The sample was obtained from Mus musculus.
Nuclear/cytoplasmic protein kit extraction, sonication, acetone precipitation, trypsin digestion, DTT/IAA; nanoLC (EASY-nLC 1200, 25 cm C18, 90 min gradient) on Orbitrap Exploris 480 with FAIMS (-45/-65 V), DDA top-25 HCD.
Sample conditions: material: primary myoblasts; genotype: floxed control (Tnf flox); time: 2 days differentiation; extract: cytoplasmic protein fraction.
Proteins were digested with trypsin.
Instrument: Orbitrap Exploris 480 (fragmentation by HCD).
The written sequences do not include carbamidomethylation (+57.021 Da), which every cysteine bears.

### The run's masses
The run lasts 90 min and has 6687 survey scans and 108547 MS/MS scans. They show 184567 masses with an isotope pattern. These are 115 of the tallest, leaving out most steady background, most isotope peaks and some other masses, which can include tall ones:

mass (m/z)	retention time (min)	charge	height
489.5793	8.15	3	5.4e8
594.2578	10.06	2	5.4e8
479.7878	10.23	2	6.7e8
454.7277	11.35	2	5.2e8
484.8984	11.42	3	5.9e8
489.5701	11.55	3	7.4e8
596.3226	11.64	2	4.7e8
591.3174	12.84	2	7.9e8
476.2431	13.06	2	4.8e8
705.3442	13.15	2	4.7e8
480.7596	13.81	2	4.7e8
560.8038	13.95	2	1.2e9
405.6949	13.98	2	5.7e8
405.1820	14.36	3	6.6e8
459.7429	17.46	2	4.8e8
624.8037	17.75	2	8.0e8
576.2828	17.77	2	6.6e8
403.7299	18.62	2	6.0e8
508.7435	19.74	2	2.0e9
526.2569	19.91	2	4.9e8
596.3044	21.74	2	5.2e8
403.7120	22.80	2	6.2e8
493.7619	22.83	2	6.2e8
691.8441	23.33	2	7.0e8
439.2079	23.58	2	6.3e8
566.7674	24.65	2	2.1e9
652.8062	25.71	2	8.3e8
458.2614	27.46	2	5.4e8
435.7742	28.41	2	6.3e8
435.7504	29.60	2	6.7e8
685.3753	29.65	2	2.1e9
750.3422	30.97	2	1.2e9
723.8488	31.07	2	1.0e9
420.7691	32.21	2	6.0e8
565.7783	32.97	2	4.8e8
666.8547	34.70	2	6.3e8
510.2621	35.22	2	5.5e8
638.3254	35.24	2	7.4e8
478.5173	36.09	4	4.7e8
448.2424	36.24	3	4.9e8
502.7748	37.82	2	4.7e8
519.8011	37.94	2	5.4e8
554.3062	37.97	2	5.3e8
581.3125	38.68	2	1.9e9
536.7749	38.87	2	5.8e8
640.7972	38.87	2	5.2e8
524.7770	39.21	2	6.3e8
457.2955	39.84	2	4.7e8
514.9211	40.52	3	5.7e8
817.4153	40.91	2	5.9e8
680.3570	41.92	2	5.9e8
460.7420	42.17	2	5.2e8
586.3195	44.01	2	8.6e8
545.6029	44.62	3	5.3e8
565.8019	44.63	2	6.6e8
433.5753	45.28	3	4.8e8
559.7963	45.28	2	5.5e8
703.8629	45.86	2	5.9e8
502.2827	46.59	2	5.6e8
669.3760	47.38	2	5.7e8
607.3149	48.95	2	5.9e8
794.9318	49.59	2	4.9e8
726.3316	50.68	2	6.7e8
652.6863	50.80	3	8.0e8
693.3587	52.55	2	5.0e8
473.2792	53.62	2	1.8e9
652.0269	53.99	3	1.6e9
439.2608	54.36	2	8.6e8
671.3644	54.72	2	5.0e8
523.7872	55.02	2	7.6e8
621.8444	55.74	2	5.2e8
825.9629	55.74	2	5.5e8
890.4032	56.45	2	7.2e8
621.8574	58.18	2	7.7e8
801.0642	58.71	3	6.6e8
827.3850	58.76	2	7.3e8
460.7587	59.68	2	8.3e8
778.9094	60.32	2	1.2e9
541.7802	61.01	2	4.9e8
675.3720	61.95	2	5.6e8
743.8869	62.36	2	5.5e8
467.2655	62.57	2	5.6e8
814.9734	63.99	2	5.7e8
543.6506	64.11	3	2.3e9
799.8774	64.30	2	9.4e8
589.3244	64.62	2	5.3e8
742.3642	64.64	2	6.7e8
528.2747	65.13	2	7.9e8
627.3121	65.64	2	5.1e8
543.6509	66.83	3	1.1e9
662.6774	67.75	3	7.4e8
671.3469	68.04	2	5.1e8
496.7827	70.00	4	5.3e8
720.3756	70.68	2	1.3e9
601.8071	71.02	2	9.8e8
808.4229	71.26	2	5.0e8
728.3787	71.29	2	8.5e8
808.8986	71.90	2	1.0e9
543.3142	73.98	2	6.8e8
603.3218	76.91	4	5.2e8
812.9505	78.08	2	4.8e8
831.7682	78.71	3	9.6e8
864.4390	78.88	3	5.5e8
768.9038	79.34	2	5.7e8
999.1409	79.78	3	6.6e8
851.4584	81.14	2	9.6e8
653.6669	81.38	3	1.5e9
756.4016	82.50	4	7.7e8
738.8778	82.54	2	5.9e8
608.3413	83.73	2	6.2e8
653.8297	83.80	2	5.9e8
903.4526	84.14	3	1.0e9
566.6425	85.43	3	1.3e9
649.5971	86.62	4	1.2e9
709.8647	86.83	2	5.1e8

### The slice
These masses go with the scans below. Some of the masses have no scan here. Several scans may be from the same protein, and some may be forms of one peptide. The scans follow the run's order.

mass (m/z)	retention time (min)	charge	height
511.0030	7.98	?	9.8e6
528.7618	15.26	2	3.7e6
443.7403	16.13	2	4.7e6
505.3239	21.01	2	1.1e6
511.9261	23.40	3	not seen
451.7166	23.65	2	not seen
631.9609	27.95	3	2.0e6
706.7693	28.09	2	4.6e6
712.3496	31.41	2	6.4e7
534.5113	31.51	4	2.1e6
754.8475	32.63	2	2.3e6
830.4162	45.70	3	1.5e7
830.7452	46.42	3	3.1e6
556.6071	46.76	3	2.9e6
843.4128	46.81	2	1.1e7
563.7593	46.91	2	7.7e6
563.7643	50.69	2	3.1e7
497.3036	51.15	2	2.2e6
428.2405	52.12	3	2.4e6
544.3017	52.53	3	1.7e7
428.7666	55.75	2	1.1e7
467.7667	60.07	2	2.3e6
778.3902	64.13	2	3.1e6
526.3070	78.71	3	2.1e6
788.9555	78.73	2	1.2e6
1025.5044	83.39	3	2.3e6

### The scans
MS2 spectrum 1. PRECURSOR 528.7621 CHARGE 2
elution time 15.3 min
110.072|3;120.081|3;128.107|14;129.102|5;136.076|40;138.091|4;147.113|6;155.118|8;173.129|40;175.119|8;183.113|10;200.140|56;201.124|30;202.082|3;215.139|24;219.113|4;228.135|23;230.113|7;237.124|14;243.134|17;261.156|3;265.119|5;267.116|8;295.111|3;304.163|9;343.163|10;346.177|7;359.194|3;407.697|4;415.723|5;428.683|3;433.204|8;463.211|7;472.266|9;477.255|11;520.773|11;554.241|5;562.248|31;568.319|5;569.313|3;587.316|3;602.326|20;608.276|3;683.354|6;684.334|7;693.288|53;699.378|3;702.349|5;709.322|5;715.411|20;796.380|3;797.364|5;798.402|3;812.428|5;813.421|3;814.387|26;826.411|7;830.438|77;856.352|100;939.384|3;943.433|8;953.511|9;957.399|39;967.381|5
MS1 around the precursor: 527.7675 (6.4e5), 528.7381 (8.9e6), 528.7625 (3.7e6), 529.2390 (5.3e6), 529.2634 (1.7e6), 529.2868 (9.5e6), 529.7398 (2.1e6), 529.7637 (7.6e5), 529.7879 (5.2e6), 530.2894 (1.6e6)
Best hit: LEMDGHLNK - fairly high, 90%
Source protein: 45 kDa calcium-binding protein (Sdf4, Q61112)
Matched peaks: {"147.113": "y1", "261.156": "y2", "568.319": "y5", "683.354": "y6", "814.387": "y7", "407.697": "y7^2+", "943.433": "y8", "243.134": "b2", "129.102": "y1-18", "797.364": "y7-17", "463.211": "y8-18^2+", "215.139": "a2", "346.177": "a3", "110.072": "imm. H"}
Another precursor seems to contribute: VTYMEEER, 2+, precursor 528.74. Ions: y1 175.119, b2 201.124, y2 304.163, y3 433.204, y4 562.248, y5 693.288, y6 856.352, y7 957.399

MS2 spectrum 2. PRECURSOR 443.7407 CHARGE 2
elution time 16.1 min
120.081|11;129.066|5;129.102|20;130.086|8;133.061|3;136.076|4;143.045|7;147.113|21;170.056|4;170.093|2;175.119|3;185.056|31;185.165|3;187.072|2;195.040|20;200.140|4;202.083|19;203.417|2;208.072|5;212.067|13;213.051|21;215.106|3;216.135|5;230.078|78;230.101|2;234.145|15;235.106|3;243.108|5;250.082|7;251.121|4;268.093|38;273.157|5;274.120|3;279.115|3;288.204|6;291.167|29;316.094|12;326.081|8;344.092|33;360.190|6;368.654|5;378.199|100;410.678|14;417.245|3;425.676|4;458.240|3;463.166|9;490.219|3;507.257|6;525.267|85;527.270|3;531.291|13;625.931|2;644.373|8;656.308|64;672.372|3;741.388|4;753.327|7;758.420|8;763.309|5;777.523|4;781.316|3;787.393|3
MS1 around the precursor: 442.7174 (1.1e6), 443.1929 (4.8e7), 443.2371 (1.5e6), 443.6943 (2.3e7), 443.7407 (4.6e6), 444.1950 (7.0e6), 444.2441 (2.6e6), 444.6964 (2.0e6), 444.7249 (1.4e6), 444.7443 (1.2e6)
Best hit: GANINEIR - fairly high, 90%
Source protein: Poly(rC)-binding protein 1 (Pcbp1, P60335)
Matched peaks: {"175.119": "y1", "288.204": "y2", "417.245": "y3", "531.291": "y4", "644.373": "y5", "758.420": "y6", "129.066": "b2", "243.108": "b3", "741.388": "y6-17"}

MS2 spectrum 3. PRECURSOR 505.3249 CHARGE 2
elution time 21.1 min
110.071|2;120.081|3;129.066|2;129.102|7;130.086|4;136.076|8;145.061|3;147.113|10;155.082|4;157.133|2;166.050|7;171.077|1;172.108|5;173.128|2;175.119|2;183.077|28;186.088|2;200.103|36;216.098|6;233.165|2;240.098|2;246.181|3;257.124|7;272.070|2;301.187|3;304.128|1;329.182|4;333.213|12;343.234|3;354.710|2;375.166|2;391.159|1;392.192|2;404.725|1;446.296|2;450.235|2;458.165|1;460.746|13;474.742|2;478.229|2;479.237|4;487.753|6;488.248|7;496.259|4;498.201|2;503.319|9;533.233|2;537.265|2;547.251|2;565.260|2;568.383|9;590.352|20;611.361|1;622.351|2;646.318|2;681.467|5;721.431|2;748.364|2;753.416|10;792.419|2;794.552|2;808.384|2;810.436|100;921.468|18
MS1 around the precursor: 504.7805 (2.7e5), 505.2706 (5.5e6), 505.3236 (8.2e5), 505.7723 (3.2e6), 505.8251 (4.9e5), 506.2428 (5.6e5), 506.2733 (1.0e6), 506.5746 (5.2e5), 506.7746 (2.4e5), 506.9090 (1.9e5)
Best hit: SGAILPKPVK - fairly high, 90%
Source protein: Essential MCU regulator, mitochondrial (Smdt1, Q9DB10)
Matched peaks: {"147.113": "y1", "246.181": "y2", "343.234": "y3", "568.383": "y5", "681.467": "y6", "794.552": "y7", "145.061": "b2", "216.098": "b3", "329.182": "b4", "129.102": "y1-18", "130.086": "y1-17", "301.187": "a4"}
Another precursor seems to contribute: AQGYSGLSVK, 2+, precursor 505.27. Ions: b2 200.103, b3 257.124, y3 333.213, y4 446.296, y5 503.319, y6 590.352, y7 753.416, y8 810.436

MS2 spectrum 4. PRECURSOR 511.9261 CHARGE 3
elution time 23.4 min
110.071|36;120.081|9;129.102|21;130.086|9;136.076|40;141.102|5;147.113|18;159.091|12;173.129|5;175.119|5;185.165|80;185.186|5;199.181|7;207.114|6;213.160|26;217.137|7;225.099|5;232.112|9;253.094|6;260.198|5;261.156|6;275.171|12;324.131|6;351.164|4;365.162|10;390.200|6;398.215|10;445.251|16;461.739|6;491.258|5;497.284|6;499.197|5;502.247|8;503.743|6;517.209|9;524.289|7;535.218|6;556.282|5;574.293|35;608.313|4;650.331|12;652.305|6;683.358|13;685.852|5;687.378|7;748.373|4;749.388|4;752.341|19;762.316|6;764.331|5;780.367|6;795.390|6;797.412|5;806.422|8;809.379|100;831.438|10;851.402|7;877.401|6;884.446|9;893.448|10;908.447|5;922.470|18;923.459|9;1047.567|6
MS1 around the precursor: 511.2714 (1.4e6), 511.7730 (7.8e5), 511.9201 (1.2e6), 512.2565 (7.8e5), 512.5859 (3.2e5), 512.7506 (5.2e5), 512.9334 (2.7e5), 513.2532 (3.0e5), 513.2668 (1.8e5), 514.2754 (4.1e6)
Best hit: YADHPPAVWVHNK - high, 99%
Source protein: Oxidoreductase NAD-binding domain-containing protein 1 (Oxnad1, Q8VE38)
Matched peaks: {"147.113": "y1", "261.156": "y2", "398.215": "y3", "497.284": "y4", "683.358": "y5", "1047.567": "y9", "524.289": "y9^2+", "650.331": "y11^2+", "685.852": "y12^2+", "752.341": "b7", "851.402": "b8", "129.102": "y1-18", "130.086": "y1-17", "207.114": "a2", "324.131": "int ADH", "110.071": "imm. H", "136.076": "imm. Y", "159.091": "imm. W"}

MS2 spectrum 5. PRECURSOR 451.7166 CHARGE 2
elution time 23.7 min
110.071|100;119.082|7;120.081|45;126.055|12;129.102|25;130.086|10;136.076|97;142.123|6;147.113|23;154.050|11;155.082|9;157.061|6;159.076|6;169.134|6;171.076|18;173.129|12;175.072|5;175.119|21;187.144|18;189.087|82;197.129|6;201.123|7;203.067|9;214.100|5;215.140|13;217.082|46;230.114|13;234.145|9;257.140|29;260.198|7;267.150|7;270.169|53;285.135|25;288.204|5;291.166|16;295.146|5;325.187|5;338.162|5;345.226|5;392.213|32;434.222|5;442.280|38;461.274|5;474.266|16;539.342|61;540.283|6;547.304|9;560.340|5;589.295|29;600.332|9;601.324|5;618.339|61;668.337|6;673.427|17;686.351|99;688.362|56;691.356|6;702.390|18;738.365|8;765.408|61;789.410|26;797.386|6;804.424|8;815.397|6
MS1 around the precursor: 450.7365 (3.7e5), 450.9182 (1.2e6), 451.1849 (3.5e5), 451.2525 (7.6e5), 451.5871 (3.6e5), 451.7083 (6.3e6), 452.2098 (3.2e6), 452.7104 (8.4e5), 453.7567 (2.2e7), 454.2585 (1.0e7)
Best hit: SEFFTGSK - high, 99%
Source protein: 45 kDa calcium-binding protein (Sdf4, Q61112)
Matched peaks: {"147.113": "y1", "234.145": "y2", "291.166": "y3", "392.213": "y4", "686.351": "y6", "815.397": "y7", "217.082": "b2", "129.102": "y1-18", "130.086": "y1-17", "668.337": "y6-18", "797.386": "y7-18", "189.087": "a2", "120.081": "imm. F"}

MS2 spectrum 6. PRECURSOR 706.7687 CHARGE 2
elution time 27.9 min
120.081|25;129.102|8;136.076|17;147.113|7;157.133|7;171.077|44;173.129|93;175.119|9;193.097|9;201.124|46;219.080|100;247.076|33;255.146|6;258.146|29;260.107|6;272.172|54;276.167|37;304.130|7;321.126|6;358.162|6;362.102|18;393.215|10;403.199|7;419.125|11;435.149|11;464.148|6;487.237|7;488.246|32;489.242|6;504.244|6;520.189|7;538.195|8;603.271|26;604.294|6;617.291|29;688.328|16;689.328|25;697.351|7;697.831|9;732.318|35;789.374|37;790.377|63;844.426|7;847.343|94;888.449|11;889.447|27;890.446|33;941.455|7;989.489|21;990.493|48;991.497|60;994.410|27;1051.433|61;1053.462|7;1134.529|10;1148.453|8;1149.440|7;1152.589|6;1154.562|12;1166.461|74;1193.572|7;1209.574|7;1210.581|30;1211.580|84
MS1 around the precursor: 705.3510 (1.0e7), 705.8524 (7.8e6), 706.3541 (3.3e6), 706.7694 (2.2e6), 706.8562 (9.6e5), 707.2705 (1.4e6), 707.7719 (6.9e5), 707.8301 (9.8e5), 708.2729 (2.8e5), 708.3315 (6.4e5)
Best hit: DMDGFDEDSEPR - high, 99%
Source protein: 45 kDa calcium-binding protein (Sdf4, Q61112)
Matched peaks: {"175.119": "y1", "272.172": "y2", "488.246": "y4", "603.271": "y5", "732.318": "y6", "847.343": "y7", "994.410": "y8", "1051.433": "y9", "1166.461": "y10", "247.076": "b2", "362.102": "b3", "419.125": "b4", "255.146": "y2-17", "1148.453": "y10-18", "1149.440": "y10-17", "219.080": "a2", "435.149": "int DGFD", "120.081": "imm. F"}
Another precursor seems to contribute: TVGYTVTAPEDTR, 2+, precursor 705.35. Ions: b2 201.124, b3 258.146, y2 276.167, y5 617.291, y6 688.328, y7 789.374, y9 989.489, b11 1134.529, y11 1209.574

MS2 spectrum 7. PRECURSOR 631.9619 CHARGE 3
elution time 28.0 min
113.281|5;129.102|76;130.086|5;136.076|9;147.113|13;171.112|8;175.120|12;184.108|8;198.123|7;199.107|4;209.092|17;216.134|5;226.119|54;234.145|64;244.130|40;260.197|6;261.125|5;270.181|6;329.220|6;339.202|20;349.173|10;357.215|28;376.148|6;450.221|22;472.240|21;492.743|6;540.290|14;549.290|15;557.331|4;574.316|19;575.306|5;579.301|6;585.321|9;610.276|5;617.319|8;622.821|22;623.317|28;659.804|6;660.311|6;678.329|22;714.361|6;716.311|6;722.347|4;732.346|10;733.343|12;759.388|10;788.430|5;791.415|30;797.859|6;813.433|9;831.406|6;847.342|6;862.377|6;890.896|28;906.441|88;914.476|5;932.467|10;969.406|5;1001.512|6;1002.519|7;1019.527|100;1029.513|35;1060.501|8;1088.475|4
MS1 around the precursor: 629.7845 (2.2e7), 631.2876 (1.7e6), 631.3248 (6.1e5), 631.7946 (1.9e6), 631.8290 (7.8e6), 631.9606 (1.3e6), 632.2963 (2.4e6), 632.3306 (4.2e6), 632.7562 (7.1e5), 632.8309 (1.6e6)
Best hit: IGEEFEEQTVDGRPCK - fairly high, 90%
Source protein: Cellular retinoic acid-binding protein 2 (Crabp2, P22935)
Matched peaks: {"147.113": "y1", "617.319": "y5", "732.346": "y6", "831.406": "y7", "932.467": "y8", "1060.501": "y9", "659.804": "y11^2+", "733.343": "y12^2+", "797.859": "y13^2+", "862.377": "y14^2+", "890.896": "y15^2+", "171.112": "b2", "129.102": "y1-18", "130.086": "y1-17", "660.311": "y11^2+ isotope"}
Another precursor seems to contribute: DKLDLEVTDSK, 2+, precursor 631.83. Ions: y2 234.145, b2 244.130, y3 349.173, b3 357.215, y4 450.221, b4 472.240, y5 549.290, b5 585.321, y6 678.329, b6 714.361, y7 791.415, b7 813.433, y8 906.441, b8 914.476, y9 1019.527, b9 1029.513

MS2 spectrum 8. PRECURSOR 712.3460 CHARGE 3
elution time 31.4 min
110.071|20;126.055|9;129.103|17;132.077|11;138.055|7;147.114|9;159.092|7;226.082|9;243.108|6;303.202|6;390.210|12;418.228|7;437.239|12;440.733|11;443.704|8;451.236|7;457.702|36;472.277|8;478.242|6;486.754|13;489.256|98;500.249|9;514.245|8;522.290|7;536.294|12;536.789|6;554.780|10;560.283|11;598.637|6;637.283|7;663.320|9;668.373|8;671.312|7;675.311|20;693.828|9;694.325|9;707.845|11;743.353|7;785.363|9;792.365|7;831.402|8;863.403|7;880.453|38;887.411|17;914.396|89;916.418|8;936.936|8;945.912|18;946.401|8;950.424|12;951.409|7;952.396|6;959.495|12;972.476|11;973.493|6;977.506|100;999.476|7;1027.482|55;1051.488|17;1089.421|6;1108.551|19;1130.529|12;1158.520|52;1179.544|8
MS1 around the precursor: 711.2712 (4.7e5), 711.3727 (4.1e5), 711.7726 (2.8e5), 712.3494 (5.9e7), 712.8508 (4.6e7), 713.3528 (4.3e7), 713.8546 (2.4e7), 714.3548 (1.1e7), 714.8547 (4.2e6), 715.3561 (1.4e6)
Best hit: AANREENEIMPPDHLN[Deamidated]GVK - high, 98%
Source protein: 45 kDa calcium-binding protein (Sdf4, Q61112)
Matched peaks: {"147.114": "y1", "303.202": "y3", "418.228": "y4", "668.373": "y6", "880.453": "y8", "440.733": "y8^2+", "977.506": "y9", "489.256": "y9^2+", "1108.551": "y10", "554.780": "y10^2+", "671.312": "b6", "914.396": "b8", "457.702": "b8^2+", "1027.482": "b9", "514.245": "b9^2+", "1158.520": "b10", "129.103": "y1-18", "959.495": "y9-18", "1130.529": "a10", "560.283": "int PPDHL", "675.311": "int PPDHLN[Deamidated]", "110.071": "imm. H"}

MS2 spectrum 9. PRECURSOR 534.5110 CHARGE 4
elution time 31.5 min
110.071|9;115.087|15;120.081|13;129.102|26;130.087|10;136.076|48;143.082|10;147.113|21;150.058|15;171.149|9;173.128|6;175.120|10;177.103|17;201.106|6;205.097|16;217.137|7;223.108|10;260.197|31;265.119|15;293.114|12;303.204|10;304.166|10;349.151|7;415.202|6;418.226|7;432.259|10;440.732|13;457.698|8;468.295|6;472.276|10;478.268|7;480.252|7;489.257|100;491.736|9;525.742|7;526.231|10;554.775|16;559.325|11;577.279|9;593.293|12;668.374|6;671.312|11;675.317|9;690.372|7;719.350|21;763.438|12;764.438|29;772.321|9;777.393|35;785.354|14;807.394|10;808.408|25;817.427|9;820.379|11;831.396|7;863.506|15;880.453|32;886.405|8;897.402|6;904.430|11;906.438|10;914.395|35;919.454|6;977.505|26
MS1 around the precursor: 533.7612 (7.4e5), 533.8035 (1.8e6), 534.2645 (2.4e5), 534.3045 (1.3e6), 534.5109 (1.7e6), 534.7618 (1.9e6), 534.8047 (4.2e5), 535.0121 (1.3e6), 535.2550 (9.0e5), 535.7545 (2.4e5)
Same neutral mass as scan 8, in a different charge state and at about the same time. Shared peaks include that scan's y3, y4, y6, y8, y8^2+, y9, y9^2+ and y10^2+.
Best hit: AANREENEIMPPDHLN[Deamidated]GVK - high, 98%
Source protein: 45 kDa calcium-binding protein (Sdf4, Q61112)
Matched peaks: {"147.113": "y1", "303.204": "y3", "418.226": "y4", "668.374": "y6", "880.453": "y8", "440.732": "y8^2+", "977.505": "y9", "489.257": "y9^2+", "554.775": "y10^2+", "143.082": "b2", "671.312": "b6", "785.354": "b7", "914.395": "b8", "457.698": "b8^2+", "129.102": "y1-18", "130.087": "y1-17", "201.106": "y4-17^2+", "480.252": "y9-18^2+", "115.087": "a2", "886.405": "a8", "110.071": "imm. H"}

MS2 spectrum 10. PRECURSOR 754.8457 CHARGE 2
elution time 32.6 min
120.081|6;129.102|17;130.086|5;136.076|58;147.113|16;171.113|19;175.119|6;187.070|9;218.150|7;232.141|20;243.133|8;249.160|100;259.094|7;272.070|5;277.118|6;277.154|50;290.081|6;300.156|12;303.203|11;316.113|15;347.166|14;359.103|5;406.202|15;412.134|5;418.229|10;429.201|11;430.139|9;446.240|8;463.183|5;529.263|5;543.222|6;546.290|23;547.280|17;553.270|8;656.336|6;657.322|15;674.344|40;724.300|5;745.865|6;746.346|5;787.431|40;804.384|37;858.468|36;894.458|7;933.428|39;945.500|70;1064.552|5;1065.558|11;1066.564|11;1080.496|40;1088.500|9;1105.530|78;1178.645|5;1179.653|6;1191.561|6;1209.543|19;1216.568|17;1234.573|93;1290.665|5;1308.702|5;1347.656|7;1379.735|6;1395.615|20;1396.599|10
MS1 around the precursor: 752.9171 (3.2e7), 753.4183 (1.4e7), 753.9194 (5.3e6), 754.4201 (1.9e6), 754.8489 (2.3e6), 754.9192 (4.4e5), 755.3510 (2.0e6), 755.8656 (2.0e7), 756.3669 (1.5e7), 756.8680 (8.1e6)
Compared with scan 7, the neutral mass is about 385.19 Da lighter. The peaks in common include that scan's b2. Moved by the same mass: that scan's y6 to 347.166 (y3 here), y8 to 547.280 (y5 here).
Best hit: IGEEFEEQTVDGR - high, 99%
Source protein: Cellular retinoic acid-binding protein 2 (Crabp2, P22935)
Matched peaks: {"175.119": "y1", "232.141": "y2", "347.166": "y3", "446.240": "y4", "547.280": "y5", "804.384": "y7", "933.428": "y8", "1080.496": "y9", "1209.543": "y10", "1395.615": "y12", "171.113": "b2", "300.156": "b3", "429.201": "b4", "316.113": "int GEE", "463.183": "int GEEF", "120.081": "imm. F"}

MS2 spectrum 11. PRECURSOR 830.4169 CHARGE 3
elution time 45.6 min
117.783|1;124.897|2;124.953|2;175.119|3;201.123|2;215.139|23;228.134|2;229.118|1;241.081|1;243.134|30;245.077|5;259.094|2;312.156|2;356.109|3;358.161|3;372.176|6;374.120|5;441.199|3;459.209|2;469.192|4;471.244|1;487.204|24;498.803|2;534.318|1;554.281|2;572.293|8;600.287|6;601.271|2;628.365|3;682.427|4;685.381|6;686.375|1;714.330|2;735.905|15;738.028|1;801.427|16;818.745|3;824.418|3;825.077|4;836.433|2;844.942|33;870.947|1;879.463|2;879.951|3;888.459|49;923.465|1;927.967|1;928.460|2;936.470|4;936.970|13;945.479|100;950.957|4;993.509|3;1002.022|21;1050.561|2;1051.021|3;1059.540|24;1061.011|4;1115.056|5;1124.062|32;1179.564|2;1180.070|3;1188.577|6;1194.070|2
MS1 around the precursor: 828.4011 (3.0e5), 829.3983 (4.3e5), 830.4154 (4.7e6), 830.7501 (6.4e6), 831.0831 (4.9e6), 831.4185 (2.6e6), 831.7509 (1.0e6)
Best hit: LEEDINSSMTNSTAASRPPVTLR - high, 99%
Source protein: Poly(rC)-binding protein 1 (Pcbp1, P60335)
Matched peaks: {"175.119": "y1", "682.427": "y6", "498.803": "y9^2+", "534.318": "y10^2+", "628.365": "y12^2+", "685.381": "y13^2+", "735.905": "y14^2+", "801.427": "y15^2+", "844.942": "y16^2+", "888.459": "y17^2+", "945.479": "y18^2+", "1002.022": "y19^2+", "1059.540": "y20^2+", "1124.062": "y21^2+", "1188.577": "y22^2+", "243.134": "b2", "372.176": "b3", "487.204": "b4", "600.287": "b5", "714.330": "b6", "836.433": "y16-17^2+", "879.951": "y17-17^2+", "936.470": "y18-18^2+", "936.970": "y18-17^2+", "993.509": "y19-17^2+", "1051.021": "y20-17^2+", "1115.056": "y21-18^2+", "1179.564": "y22-18^2+", "1180.070": "y22-17^2+", "469.192": "b4-18", "215.139": "a2", "459.209": "a4", "572.293": "a5", "824.418": "precursor-18^3+", "201.123": "int VT", "228.134": "int IN", "229.118": "int DI", "241.081": "int EE-18", "245.077": "int ED", "259.094": "int EE", "356.109": "int EED-18", "358.161": "int EDI", "374.120": "int EED"}

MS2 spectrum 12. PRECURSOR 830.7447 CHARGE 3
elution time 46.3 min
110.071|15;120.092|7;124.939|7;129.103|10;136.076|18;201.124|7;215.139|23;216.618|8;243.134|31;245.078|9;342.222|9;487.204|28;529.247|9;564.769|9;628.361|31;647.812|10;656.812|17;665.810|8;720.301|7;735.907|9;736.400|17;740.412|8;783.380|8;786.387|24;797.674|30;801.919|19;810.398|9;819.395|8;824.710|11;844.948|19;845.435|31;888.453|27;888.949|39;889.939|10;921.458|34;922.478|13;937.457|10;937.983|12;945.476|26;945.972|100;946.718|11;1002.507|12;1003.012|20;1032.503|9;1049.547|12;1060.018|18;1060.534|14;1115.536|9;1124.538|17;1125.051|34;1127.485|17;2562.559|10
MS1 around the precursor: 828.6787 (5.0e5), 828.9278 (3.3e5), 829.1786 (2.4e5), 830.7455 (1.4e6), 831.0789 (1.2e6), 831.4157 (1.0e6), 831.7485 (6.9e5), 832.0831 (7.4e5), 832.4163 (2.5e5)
Compared with scan 11, the neutral mass is about 0.98 Da heavier. Recurring here: scan 11's b2, b4 and y12^2+. Moved by the same mass, divided by the ion's charge: that scan's y14^2+ to 736.400, y15^2+ to 801.919, y16^2+ to 845.435, y17^2+ to 888.949, y18^2+ to 945.972.
Best hit: LEEDINSSMTN[Deamidated]STAASRPPVTLR - fairly high, 85%
Source protein: Poly(rC)-binding protein 1 (Pcbp1, P60335)
Matched peaks: {"628.361": "y12^2+", "736.400": "y14^2+", "801.919": "y15^2+", "845.435": "y16^2+", "888.949": "y17^2+", "945.972": "y18^2+", "1002.507": "y19^2+", "1060.018": "y20^2+", "243.134": "b2", "487.204": "b4", "937.457": "y18-17^2+", "1115.536": "y21-18^2+", "215.139": "a2", "201.124": "int VT", "245.078": "int ED", "1003.012": "y19^2+ isotope"}

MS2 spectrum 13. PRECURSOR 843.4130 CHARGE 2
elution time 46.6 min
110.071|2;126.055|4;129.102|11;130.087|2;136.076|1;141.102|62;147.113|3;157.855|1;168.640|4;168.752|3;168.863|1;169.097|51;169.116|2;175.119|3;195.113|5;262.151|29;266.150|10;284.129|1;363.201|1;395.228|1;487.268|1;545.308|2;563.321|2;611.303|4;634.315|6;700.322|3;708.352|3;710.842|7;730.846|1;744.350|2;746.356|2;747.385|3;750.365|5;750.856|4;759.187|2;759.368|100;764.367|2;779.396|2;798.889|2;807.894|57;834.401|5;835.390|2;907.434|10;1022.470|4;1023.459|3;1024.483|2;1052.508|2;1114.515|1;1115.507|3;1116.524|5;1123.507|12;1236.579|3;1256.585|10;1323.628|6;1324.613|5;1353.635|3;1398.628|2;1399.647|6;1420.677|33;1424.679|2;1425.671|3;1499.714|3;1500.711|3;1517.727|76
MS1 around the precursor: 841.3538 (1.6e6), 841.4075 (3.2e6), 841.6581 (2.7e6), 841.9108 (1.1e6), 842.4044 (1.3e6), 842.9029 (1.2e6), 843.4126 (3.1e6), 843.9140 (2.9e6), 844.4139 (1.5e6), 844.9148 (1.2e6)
Best hit: APPPSLTDCIGTVDSR - high, 99%
Source protein: Charged multivesicular body protein 5 (Chmp5, Q9D7S9)
Matched peaks: {"175.119": "y1", "262.151": "y2", "634.315": "y6", "907.434": "y8", "1022.470": "y9", "1123.507": "y10", "1236.579": "y11", "1323.628": "y12", "1420.677": "y13", "710.842": "y13^2+", "1517.727": "y14", "759.368": "y14^2+", "807.894": "y15^2+", "169.097": "b2", "266.150": "b3", "363.201": "b4", "563.321": "b6", "779.396": "b8", "1052.508": "b10", "1424.679": "b14", "1499.714": "y14-18", "1500.711": "y14-17", "750.365": "y14-18^2+", "750.856": "y14-17^2+", "798.889": "y15-18^2+", "545.308": "b6-18", "141.102": "a2", "834.401": "precursor-18^2+", "195.113": "int PP", "395.228": "int PPSL", "611.303": "int PPSLTD", "1425.671": "b14 isotope"}

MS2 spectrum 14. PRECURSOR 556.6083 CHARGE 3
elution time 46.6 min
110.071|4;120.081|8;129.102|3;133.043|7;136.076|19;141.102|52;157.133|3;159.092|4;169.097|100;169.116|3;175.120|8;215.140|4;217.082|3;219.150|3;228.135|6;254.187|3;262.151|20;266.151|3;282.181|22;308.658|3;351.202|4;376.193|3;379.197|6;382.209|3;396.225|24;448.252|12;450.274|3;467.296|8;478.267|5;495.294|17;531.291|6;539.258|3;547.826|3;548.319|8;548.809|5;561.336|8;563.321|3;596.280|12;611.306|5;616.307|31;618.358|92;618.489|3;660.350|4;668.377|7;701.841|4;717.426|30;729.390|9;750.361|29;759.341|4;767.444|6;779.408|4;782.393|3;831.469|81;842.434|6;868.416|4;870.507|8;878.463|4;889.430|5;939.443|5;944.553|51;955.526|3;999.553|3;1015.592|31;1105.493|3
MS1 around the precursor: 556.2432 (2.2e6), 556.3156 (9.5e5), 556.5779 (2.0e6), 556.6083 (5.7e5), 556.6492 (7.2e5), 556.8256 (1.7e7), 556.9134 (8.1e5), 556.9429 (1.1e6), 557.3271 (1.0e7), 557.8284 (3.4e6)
Compared with scan 13, the neutral mass is about 18.01 Da lighter. Recurring here: that scan's b2, b3, b6, b8, y1 and y2. Shifted by that mass, divided by the ion's charge: scan 13's y6 to 616.307, y8 to 889.430, y10 to 1105.493, y13^2+ to 701.841, y14^2+ to 750.361.
Best hit: APPPSLTDCIGT[Dehydrated]VDSR - low, 55% / APPPSLTDCIGTVD[Dehydrated]SR - very low, 35%
Source protein: Charged multivesicular body protein 5 (Chmp5, Q9D7S9)
Matched peaks under the best match: {"175.120": "y1", "262.151": "y2", "616.307": "y6", "308.658": "y6^2+", "729.390": "y7", "889.430": "y8", "1105.493": "y10", "701.841": "y13^2+", "750.361": "y14^2+", "169.097": "b2", "266.151": "b3", "563.321": "b6", "779.408": "b8", "141.102": "a2", "379.197": "int PPPS", "611.306": "int PPSLTD", "133.043": "imm. C(cam)"}

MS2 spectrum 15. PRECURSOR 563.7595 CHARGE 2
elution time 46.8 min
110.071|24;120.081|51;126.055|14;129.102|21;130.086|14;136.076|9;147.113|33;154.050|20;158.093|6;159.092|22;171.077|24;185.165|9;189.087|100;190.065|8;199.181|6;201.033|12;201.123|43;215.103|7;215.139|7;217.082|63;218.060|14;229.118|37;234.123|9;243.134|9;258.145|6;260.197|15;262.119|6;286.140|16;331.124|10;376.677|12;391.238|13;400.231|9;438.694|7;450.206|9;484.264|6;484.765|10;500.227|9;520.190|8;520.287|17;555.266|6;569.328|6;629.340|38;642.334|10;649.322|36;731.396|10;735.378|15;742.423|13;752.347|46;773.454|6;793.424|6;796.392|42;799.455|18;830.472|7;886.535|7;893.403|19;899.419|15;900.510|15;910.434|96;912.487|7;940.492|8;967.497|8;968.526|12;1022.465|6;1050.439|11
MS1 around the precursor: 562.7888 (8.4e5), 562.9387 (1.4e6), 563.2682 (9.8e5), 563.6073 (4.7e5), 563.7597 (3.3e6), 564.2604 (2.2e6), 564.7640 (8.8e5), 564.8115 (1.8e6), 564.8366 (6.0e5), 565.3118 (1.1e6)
Best hit: SENFEEMLK - high, 99%
Source protein: Cellular retinoic acid-binding protein 2 (Crabp2, P22935)
Matched peaks: {"147.113": "y1", "260.197": "y2", "391.238": "y3", "649.322": "y5", "796.392": "y6", "910.434": "y7", "217.082": "b2", "331.124": "b3", "129.102": "y1-18", "130.086": "y1-17", "893.403": "y7-17", "189.087": "a2", "234.123": "int NF-28", "262.119": "int NF", "120.081": "imm. F"}

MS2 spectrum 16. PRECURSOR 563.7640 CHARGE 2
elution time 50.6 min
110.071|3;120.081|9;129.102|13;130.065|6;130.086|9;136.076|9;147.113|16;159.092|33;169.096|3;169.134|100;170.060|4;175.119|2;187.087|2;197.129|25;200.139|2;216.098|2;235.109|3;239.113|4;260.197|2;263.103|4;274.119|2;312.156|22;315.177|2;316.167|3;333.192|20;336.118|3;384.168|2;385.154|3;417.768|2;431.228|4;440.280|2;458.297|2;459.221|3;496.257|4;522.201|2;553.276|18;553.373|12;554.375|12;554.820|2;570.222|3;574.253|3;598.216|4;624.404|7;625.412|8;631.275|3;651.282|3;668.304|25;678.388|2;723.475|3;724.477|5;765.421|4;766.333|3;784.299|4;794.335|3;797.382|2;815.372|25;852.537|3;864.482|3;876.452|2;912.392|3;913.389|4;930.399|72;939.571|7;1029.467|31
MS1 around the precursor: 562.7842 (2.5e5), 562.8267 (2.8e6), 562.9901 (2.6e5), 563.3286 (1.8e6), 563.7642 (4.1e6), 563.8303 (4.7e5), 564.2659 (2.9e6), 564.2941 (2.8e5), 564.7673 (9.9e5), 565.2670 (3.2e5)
Best hit: unknown

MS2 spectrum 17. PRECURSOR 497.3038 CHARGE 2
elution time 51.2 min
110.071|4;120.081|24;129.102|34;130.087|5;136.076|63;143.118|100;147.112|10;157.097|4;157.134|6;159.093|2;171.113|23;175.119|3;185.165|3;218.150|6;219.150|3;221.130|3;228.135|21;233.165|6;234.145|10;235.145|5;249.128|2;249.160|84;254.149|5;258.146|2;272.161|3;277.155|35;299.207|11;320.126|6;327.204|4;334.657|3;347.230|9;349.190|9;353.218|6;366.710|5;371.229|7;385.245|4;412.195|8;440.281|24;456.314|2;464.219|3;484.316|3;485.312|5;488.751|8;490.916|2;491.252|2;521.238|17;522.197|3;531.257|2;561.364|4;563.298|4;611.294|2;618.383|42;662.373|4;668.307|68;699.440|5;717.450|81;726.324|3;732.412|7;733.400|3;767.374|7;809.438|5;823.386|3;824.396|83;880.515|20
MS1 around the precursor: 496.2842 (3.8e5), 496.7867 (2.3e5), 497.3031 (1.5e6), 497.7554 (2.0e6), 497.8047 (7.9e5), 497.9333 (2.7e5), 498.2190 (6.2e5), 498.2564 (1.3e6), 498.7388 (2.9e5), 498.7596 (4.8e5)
Best hit: LYVGTLISK - high, 99%
Source protein: Essential MCU regulator, mitochondrial (Smdt1, Q9DB10)
Matched peaks: {"147.112": "y1", "234.145": "y2", "347.230": "y3", "561.364": "y5", "618.383": "y6", "717.450": "y7", "880.515": "y8", "277.155": "b2", "129.102": "y1-18", "130.087": "y1-17", "699.440": "y7-18", "249.160": "a2", "254.149": "int GTL-18", "258.146": "int VGT", "272.161": "int GTL", "371.229": "int VGTL", "385.245": "int GTLI", "136.076": "imm. Y"}

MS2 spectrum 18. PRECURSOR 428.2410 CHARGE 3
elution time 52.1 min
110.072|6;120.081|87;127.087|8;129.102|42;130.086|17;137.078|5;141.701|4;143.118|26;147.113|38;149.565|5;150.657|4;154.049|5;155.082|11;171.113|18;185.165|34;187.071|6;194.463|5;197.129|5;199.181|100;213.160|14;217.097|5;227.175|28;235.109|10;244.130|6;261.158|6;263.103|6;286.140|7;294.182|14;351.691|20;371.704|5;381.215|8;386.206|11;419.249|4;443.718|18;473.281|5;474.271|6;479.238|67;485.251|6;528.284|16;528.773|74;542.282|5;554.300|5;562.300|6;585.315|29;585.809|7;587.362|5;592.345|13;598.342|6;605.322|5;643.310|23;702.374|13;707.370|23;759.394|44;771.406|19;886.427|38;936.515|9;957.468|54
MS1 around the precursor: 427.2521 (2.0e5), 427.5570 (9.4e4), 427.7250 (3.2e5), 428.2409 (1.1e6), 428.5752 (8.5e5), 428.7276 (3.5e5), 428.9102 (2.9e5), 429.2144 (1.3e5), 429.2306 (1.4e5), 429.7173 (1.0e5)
Best hit: LLVADKDFSFK - high, 99%
Source protein: Oxidoreductase NAD-binding domain-containing protein 1 (Oxnad1, Q8VE38)
Matched peaks: {"147.113": "y1", "294.182": "y2", "381.215": "y3", "528.284": "y4", "643.310": "y5", "771.406": "y6", "386.206": "y6^2+", "886.427": "y7", "443.718": "y7^2+", "957.468": "y8", "479.238": "y8^2+", "528.773": "y9^2+", "585.315": "y10^2+", "227.175": "b2", "129.102": "y1-18", "130.086": "y1-17", "199.181": "a2", "143.118": "int VA-28", "171.113": "int VA", "185.165": "int LV-28", "187.071": "int AD", "213.160": "int LV", "217.097": "int FS-18", "235.109": "int FS", "244.130": "int DK", "263.103": "int DF", "286.140": "int VAD", "120.081": "imm. F"}

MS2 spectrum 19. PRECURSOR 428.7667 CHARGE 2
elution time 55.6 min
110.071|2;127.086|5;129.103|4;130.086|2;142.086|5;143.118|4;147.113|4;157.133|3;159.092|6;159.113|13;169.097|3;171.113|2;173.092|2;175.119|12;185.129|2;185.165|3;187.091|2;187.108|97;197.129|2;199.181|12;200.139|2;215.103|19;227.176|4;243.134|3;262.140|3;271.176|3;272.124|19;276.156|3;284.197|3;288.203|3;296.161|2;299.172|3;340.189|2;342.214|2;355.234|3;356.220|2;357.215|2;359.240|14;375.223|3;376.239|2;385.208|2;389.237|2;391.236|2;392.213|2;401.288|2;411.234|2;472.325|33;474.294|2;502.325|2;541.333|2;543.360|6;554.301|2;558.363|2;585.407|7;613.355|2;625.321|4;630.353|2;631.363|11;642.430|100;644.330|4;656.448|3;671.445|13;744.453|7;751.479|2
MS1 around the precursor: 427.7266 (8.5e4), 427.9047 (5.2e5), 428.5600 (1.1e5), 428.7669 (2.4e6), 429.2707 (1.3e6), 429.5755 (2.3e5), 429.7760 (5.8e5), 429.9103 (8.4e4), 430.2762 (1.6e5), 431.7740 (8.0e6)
Best hit: EAALIALR - high, 99%
Source protein: Serine/threonine-protein kinase 36 (Stk36, Q69ZM6)
Matched peaks: {"175.119": "y1", "288.203": "y2", "359.240": "y3", "472.325": "y4", "585.407": "y5", "656.448": "y6", "272.124": "b3", "385.208": "b4", "271.176": "y2-17", "342.214": "y3-17", "173.092": "a2", "357.215": "a4"}

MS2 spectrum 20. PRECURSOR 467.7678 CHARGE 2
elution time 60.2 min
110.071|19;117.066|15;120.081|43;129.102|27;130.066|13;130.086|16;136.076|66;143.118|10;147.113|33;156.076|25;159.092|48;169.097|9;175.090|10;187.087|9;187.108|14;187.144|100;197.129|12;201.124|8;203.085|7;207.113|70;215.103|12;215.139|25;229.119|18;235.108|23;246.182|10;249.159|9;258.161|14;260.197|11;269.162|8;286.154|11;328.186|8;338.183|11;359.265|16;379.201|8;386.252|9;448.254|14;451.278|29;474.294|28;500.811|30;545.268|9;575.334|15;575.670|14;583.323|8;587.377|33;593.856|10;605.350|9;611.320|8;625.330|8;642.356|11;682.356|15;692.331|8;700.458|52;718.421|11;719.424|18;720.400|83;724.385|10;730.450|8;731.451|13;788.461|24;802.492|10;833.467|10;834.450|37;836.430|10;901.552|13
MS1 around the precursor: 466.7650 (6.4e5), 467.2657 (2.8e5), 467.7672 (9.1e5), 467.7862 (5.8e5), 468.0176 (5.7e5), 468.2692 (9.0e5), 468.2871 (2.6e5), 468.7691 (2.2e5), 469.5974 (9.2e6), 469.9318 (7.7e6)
Best hit: TLDLLTMK - fairly high, 95%
Source protein: Septin-10 (Septin10, Q8C650)
Matched peaks: {"147.113": "y1", "379.201": "y3", "720.400": "y6", "215.139": "b2", "129.102": "y1-18", "130.086": "y1-17", "197.129": "b2-18", "187.144": "a2"}

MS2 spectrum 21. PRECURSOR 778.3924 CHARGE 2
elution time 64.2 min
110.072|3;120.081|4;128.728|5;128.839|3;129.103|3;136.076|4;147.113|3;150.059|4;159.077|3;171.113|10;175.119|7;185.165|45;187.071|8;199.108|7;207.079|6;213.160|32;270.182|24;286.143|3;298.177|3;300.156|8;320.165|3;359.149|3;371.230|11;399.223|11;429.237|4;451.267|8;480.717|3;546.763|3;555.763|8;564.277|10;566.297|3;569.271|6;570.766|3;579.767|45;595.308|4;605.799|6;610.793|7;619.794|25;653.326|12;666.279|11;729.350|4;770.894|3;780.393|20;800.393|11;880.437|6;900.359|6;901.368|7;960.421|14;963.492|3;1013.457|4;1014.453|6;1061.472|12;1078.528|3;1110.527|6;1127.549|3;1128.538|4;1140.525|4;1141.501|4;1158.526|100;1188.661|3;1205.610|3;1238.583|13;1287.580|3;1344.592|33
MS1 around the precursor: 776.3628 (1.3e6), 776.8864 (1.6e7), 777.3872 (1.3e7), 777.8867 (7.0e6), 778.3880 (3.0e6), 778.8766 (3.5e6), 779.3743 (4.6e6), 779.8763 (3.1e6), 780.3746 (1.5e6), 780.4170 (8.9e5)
Best hit: none found

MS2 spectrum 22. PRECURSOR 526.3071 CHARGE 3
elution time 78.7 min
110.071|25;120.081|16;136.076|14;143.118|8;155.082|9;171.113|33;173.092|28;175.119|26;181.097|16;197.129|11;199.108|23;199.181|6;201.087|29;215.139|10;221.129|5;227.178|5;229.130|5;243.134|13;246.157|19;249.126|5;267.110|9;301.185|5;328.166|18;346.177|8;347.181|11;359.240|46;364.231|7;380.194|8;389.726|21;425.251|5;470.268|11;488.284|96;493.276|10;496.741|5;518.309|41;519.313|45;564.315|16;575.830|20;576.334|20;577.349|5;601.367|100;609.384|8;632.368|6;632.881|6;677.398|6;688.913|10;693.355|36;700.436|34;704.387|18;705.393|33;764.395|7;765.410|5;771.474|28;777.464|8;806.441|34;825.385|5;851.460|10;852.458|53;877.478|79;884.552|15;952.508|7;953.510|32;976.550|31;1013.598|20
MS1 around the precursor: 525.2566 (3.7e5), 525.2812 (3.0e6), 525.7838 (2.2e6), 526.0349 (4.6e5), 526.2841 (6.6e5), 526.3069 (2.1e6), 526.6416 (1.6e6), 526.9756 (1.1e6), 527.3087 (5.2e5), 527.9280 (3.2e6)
Best hit: AEILHEIAVLELAR - high, 99%
Source protein: Serine/threonine-protein kinase 17B (Stk17b, Q8BG48)
Matched peaks: {"175.119": "y1", "246.157": "y2", "359.240": "y3", "488.284": "y4", "601.367": "y5", "301.185": "y5^2+", "700.436": "y6", "771.474": "y7", "884.552": "y8", "1013.598": "y9", "575.830": "y10^2+", "632.368": "y11^2+", "688.913": "y12^2+", "201.087": "b2", "564.315": "b5", "693.355": "b6", "347.181": "b6^2+", "806.441": "b7", "877.478": "b8", "976.550": "b9", "229.130": "y2-17", "470.268": "y4-18", "173.092": "a2", "143.118": "int AV-28", "171.113": "int AV", "199.181": "int IL-28", "215.139": "int EI-28", "227.178": "int IL", "243.134": "int EI", "267.110": "int HE", "380.194": "int LHE", "493.276": "int EILH", "110.071": "imm. H", "576.334": "y10^2+ isotope"}

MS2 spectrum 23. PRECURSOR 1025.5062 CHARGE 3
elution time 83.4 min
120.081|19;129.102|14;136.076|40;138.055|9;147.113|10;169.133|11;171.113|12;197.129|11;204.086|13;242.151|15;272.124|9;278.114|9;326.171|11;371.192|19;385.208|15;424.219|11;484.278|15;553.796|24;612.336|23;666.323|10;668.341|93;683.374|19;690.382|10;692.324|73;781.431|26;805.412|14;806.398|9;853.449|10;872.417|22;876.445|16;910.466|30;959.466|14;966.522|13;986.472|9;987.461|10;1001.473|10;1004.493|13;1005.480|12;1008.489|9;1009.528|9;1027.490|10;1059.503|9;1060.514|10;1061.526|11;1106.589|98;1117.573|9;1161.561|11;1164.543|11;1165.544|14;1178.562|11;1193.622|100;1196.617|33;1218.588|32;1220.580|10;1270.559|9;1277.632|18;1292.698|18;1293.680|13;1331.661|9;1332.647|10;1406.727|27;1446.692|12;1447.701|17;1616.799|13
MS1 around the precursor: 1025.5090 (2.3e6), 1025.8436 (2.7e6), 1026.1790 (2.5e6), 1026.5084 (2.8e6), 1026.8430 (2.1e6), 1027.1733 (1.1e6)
Best hit: VAAELQAGTCYINNYNVSPVELPFGGYK - high, 99%
Source protein: 4-trimethylaminobutyraldehyde dehydrogenase (Aldh9a1, Q9JLJ2)
Matched peaks: {"147.113": "y1", "424.219": "y4", "668.341": "y6", "781.431": "y7", "910.466": "y8", "1009.528": "y9", "1106.589": "y10", "553.796": "y10^2+", "1193.622": "y11", "1292.698": "y12", "1406.727": "y13", "171.113": "b2", "242.151": "b3", "371.192": "b4", "484.278": "b5", "612.336": "b6", "683.374": "b7", "1001.473": "b10", "1164.543": "b11", "1277.632": "b12", "129.102": "y1-18", "169.133": "int PV-28", "197.129": "int PV", "272.124": "int AAE", "278.114": "int NY", "326.171": "int PVE", "385.208": "int AAEL", "120.081": "imm. F", "136.076": "imm. Y", "1165.544": "b11 isotope"}

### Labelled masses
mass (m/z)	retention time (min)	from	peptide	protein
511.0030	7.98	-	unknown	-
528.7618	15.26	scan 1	LEMDGHLNK	Sdf4
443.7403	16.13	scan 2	GANINEIR	Pcbp1
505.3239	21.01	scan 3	SGAILPKPVK	Smdt1
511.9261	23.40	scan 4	YADHPPAVWVHNK	Oxnad1
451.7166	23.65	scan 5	SEFFTGSK	Sdf4
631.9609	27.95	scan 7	IGEEFEEQTVDGRPCK	Crabp2
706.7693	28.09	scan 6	DMDGFDEDSEPR	Sdf4
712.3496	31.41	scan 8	AANREENEIMPPDHLN[Deamidated]GVK	Sdf4
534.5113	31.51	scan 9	AANREENEIMPPDHLN[Deamidated]GVK	Sdf4
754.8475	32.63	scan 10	IGEEFEEQTVDGR	Crabp2
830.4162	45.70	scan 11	LEEDINSSMTNSTAASRPPVTLR	Pcbp1
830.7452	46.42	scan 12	LEEDINSSMTN[Deamidated]STAASRPPVTLR	Pcbp1
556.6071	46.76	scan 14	APPPSLTDCIGT[Dehydrated]VDSR (site uncertain)	Chmp5
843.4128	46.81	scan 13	APPPSLTDCIGTVDSR	Chmp5
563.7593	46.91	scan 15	SENFEEMLK	Crabp2
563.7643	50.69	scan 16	unknown	-
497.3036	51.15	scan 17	LYVGTLISK	Smdt1
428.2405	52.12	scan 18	LLVADKDFSFK	Oxnad1
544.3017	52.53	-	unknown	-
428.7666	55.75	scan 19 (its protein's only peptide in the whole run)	EAALIALR	Stk36 (rests on one peptide)
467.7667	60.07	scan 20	TLDLLTMK	Septin10
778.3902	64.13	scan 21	unknown	-
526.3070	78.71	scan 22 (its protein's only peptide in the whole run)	AEILHEIAVLELAR	Stk17b (rests on one peptide)
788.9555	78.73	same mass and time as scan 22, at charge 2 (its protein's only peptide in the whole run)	AEILHEIAVLELAR	Stk17b (rests on one peptide)
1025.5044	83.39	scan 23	VAAELQAGTCYINNYNVSPVELPFGGYK	Aldh9a1

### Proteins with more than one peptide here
- Scans 1, 5, 6, 8 and 9: 4 peptides of 45 kDa calcium-binding protein (Sdf4, Q61112). These scans cover residues 47-74, 85-96 and 342-349 of its 361 residues.
- Scans 2, 11 and 12: 2 peptides of Poly(rC)-binding protein 1 (Pcbp1, P60335). These scans cover residues 79-101 and 299-306 of its 356 residues.
- Scans 3 and 17: 2 peptides of Essential MCU regulator, mitochondrial (Smdt1, Q9DB10). These scans cover residues 53-62 and 78-86 of its 107 residues.
- Scans 4 and 18: 2 peptides of Oxidoreductase NAD-binding domain-containing protein 1 (Oxnad1, Q8VE38). These scans cover residues 82-92 and 131-143 of its 311 residues.
- Scans 7, 10 and 15: 3 peptides of Cellular retinoic acid-binding protein 2 (Crabp2, P22935). These scans cover residues 13-21 and 68-83 of its 138 residues.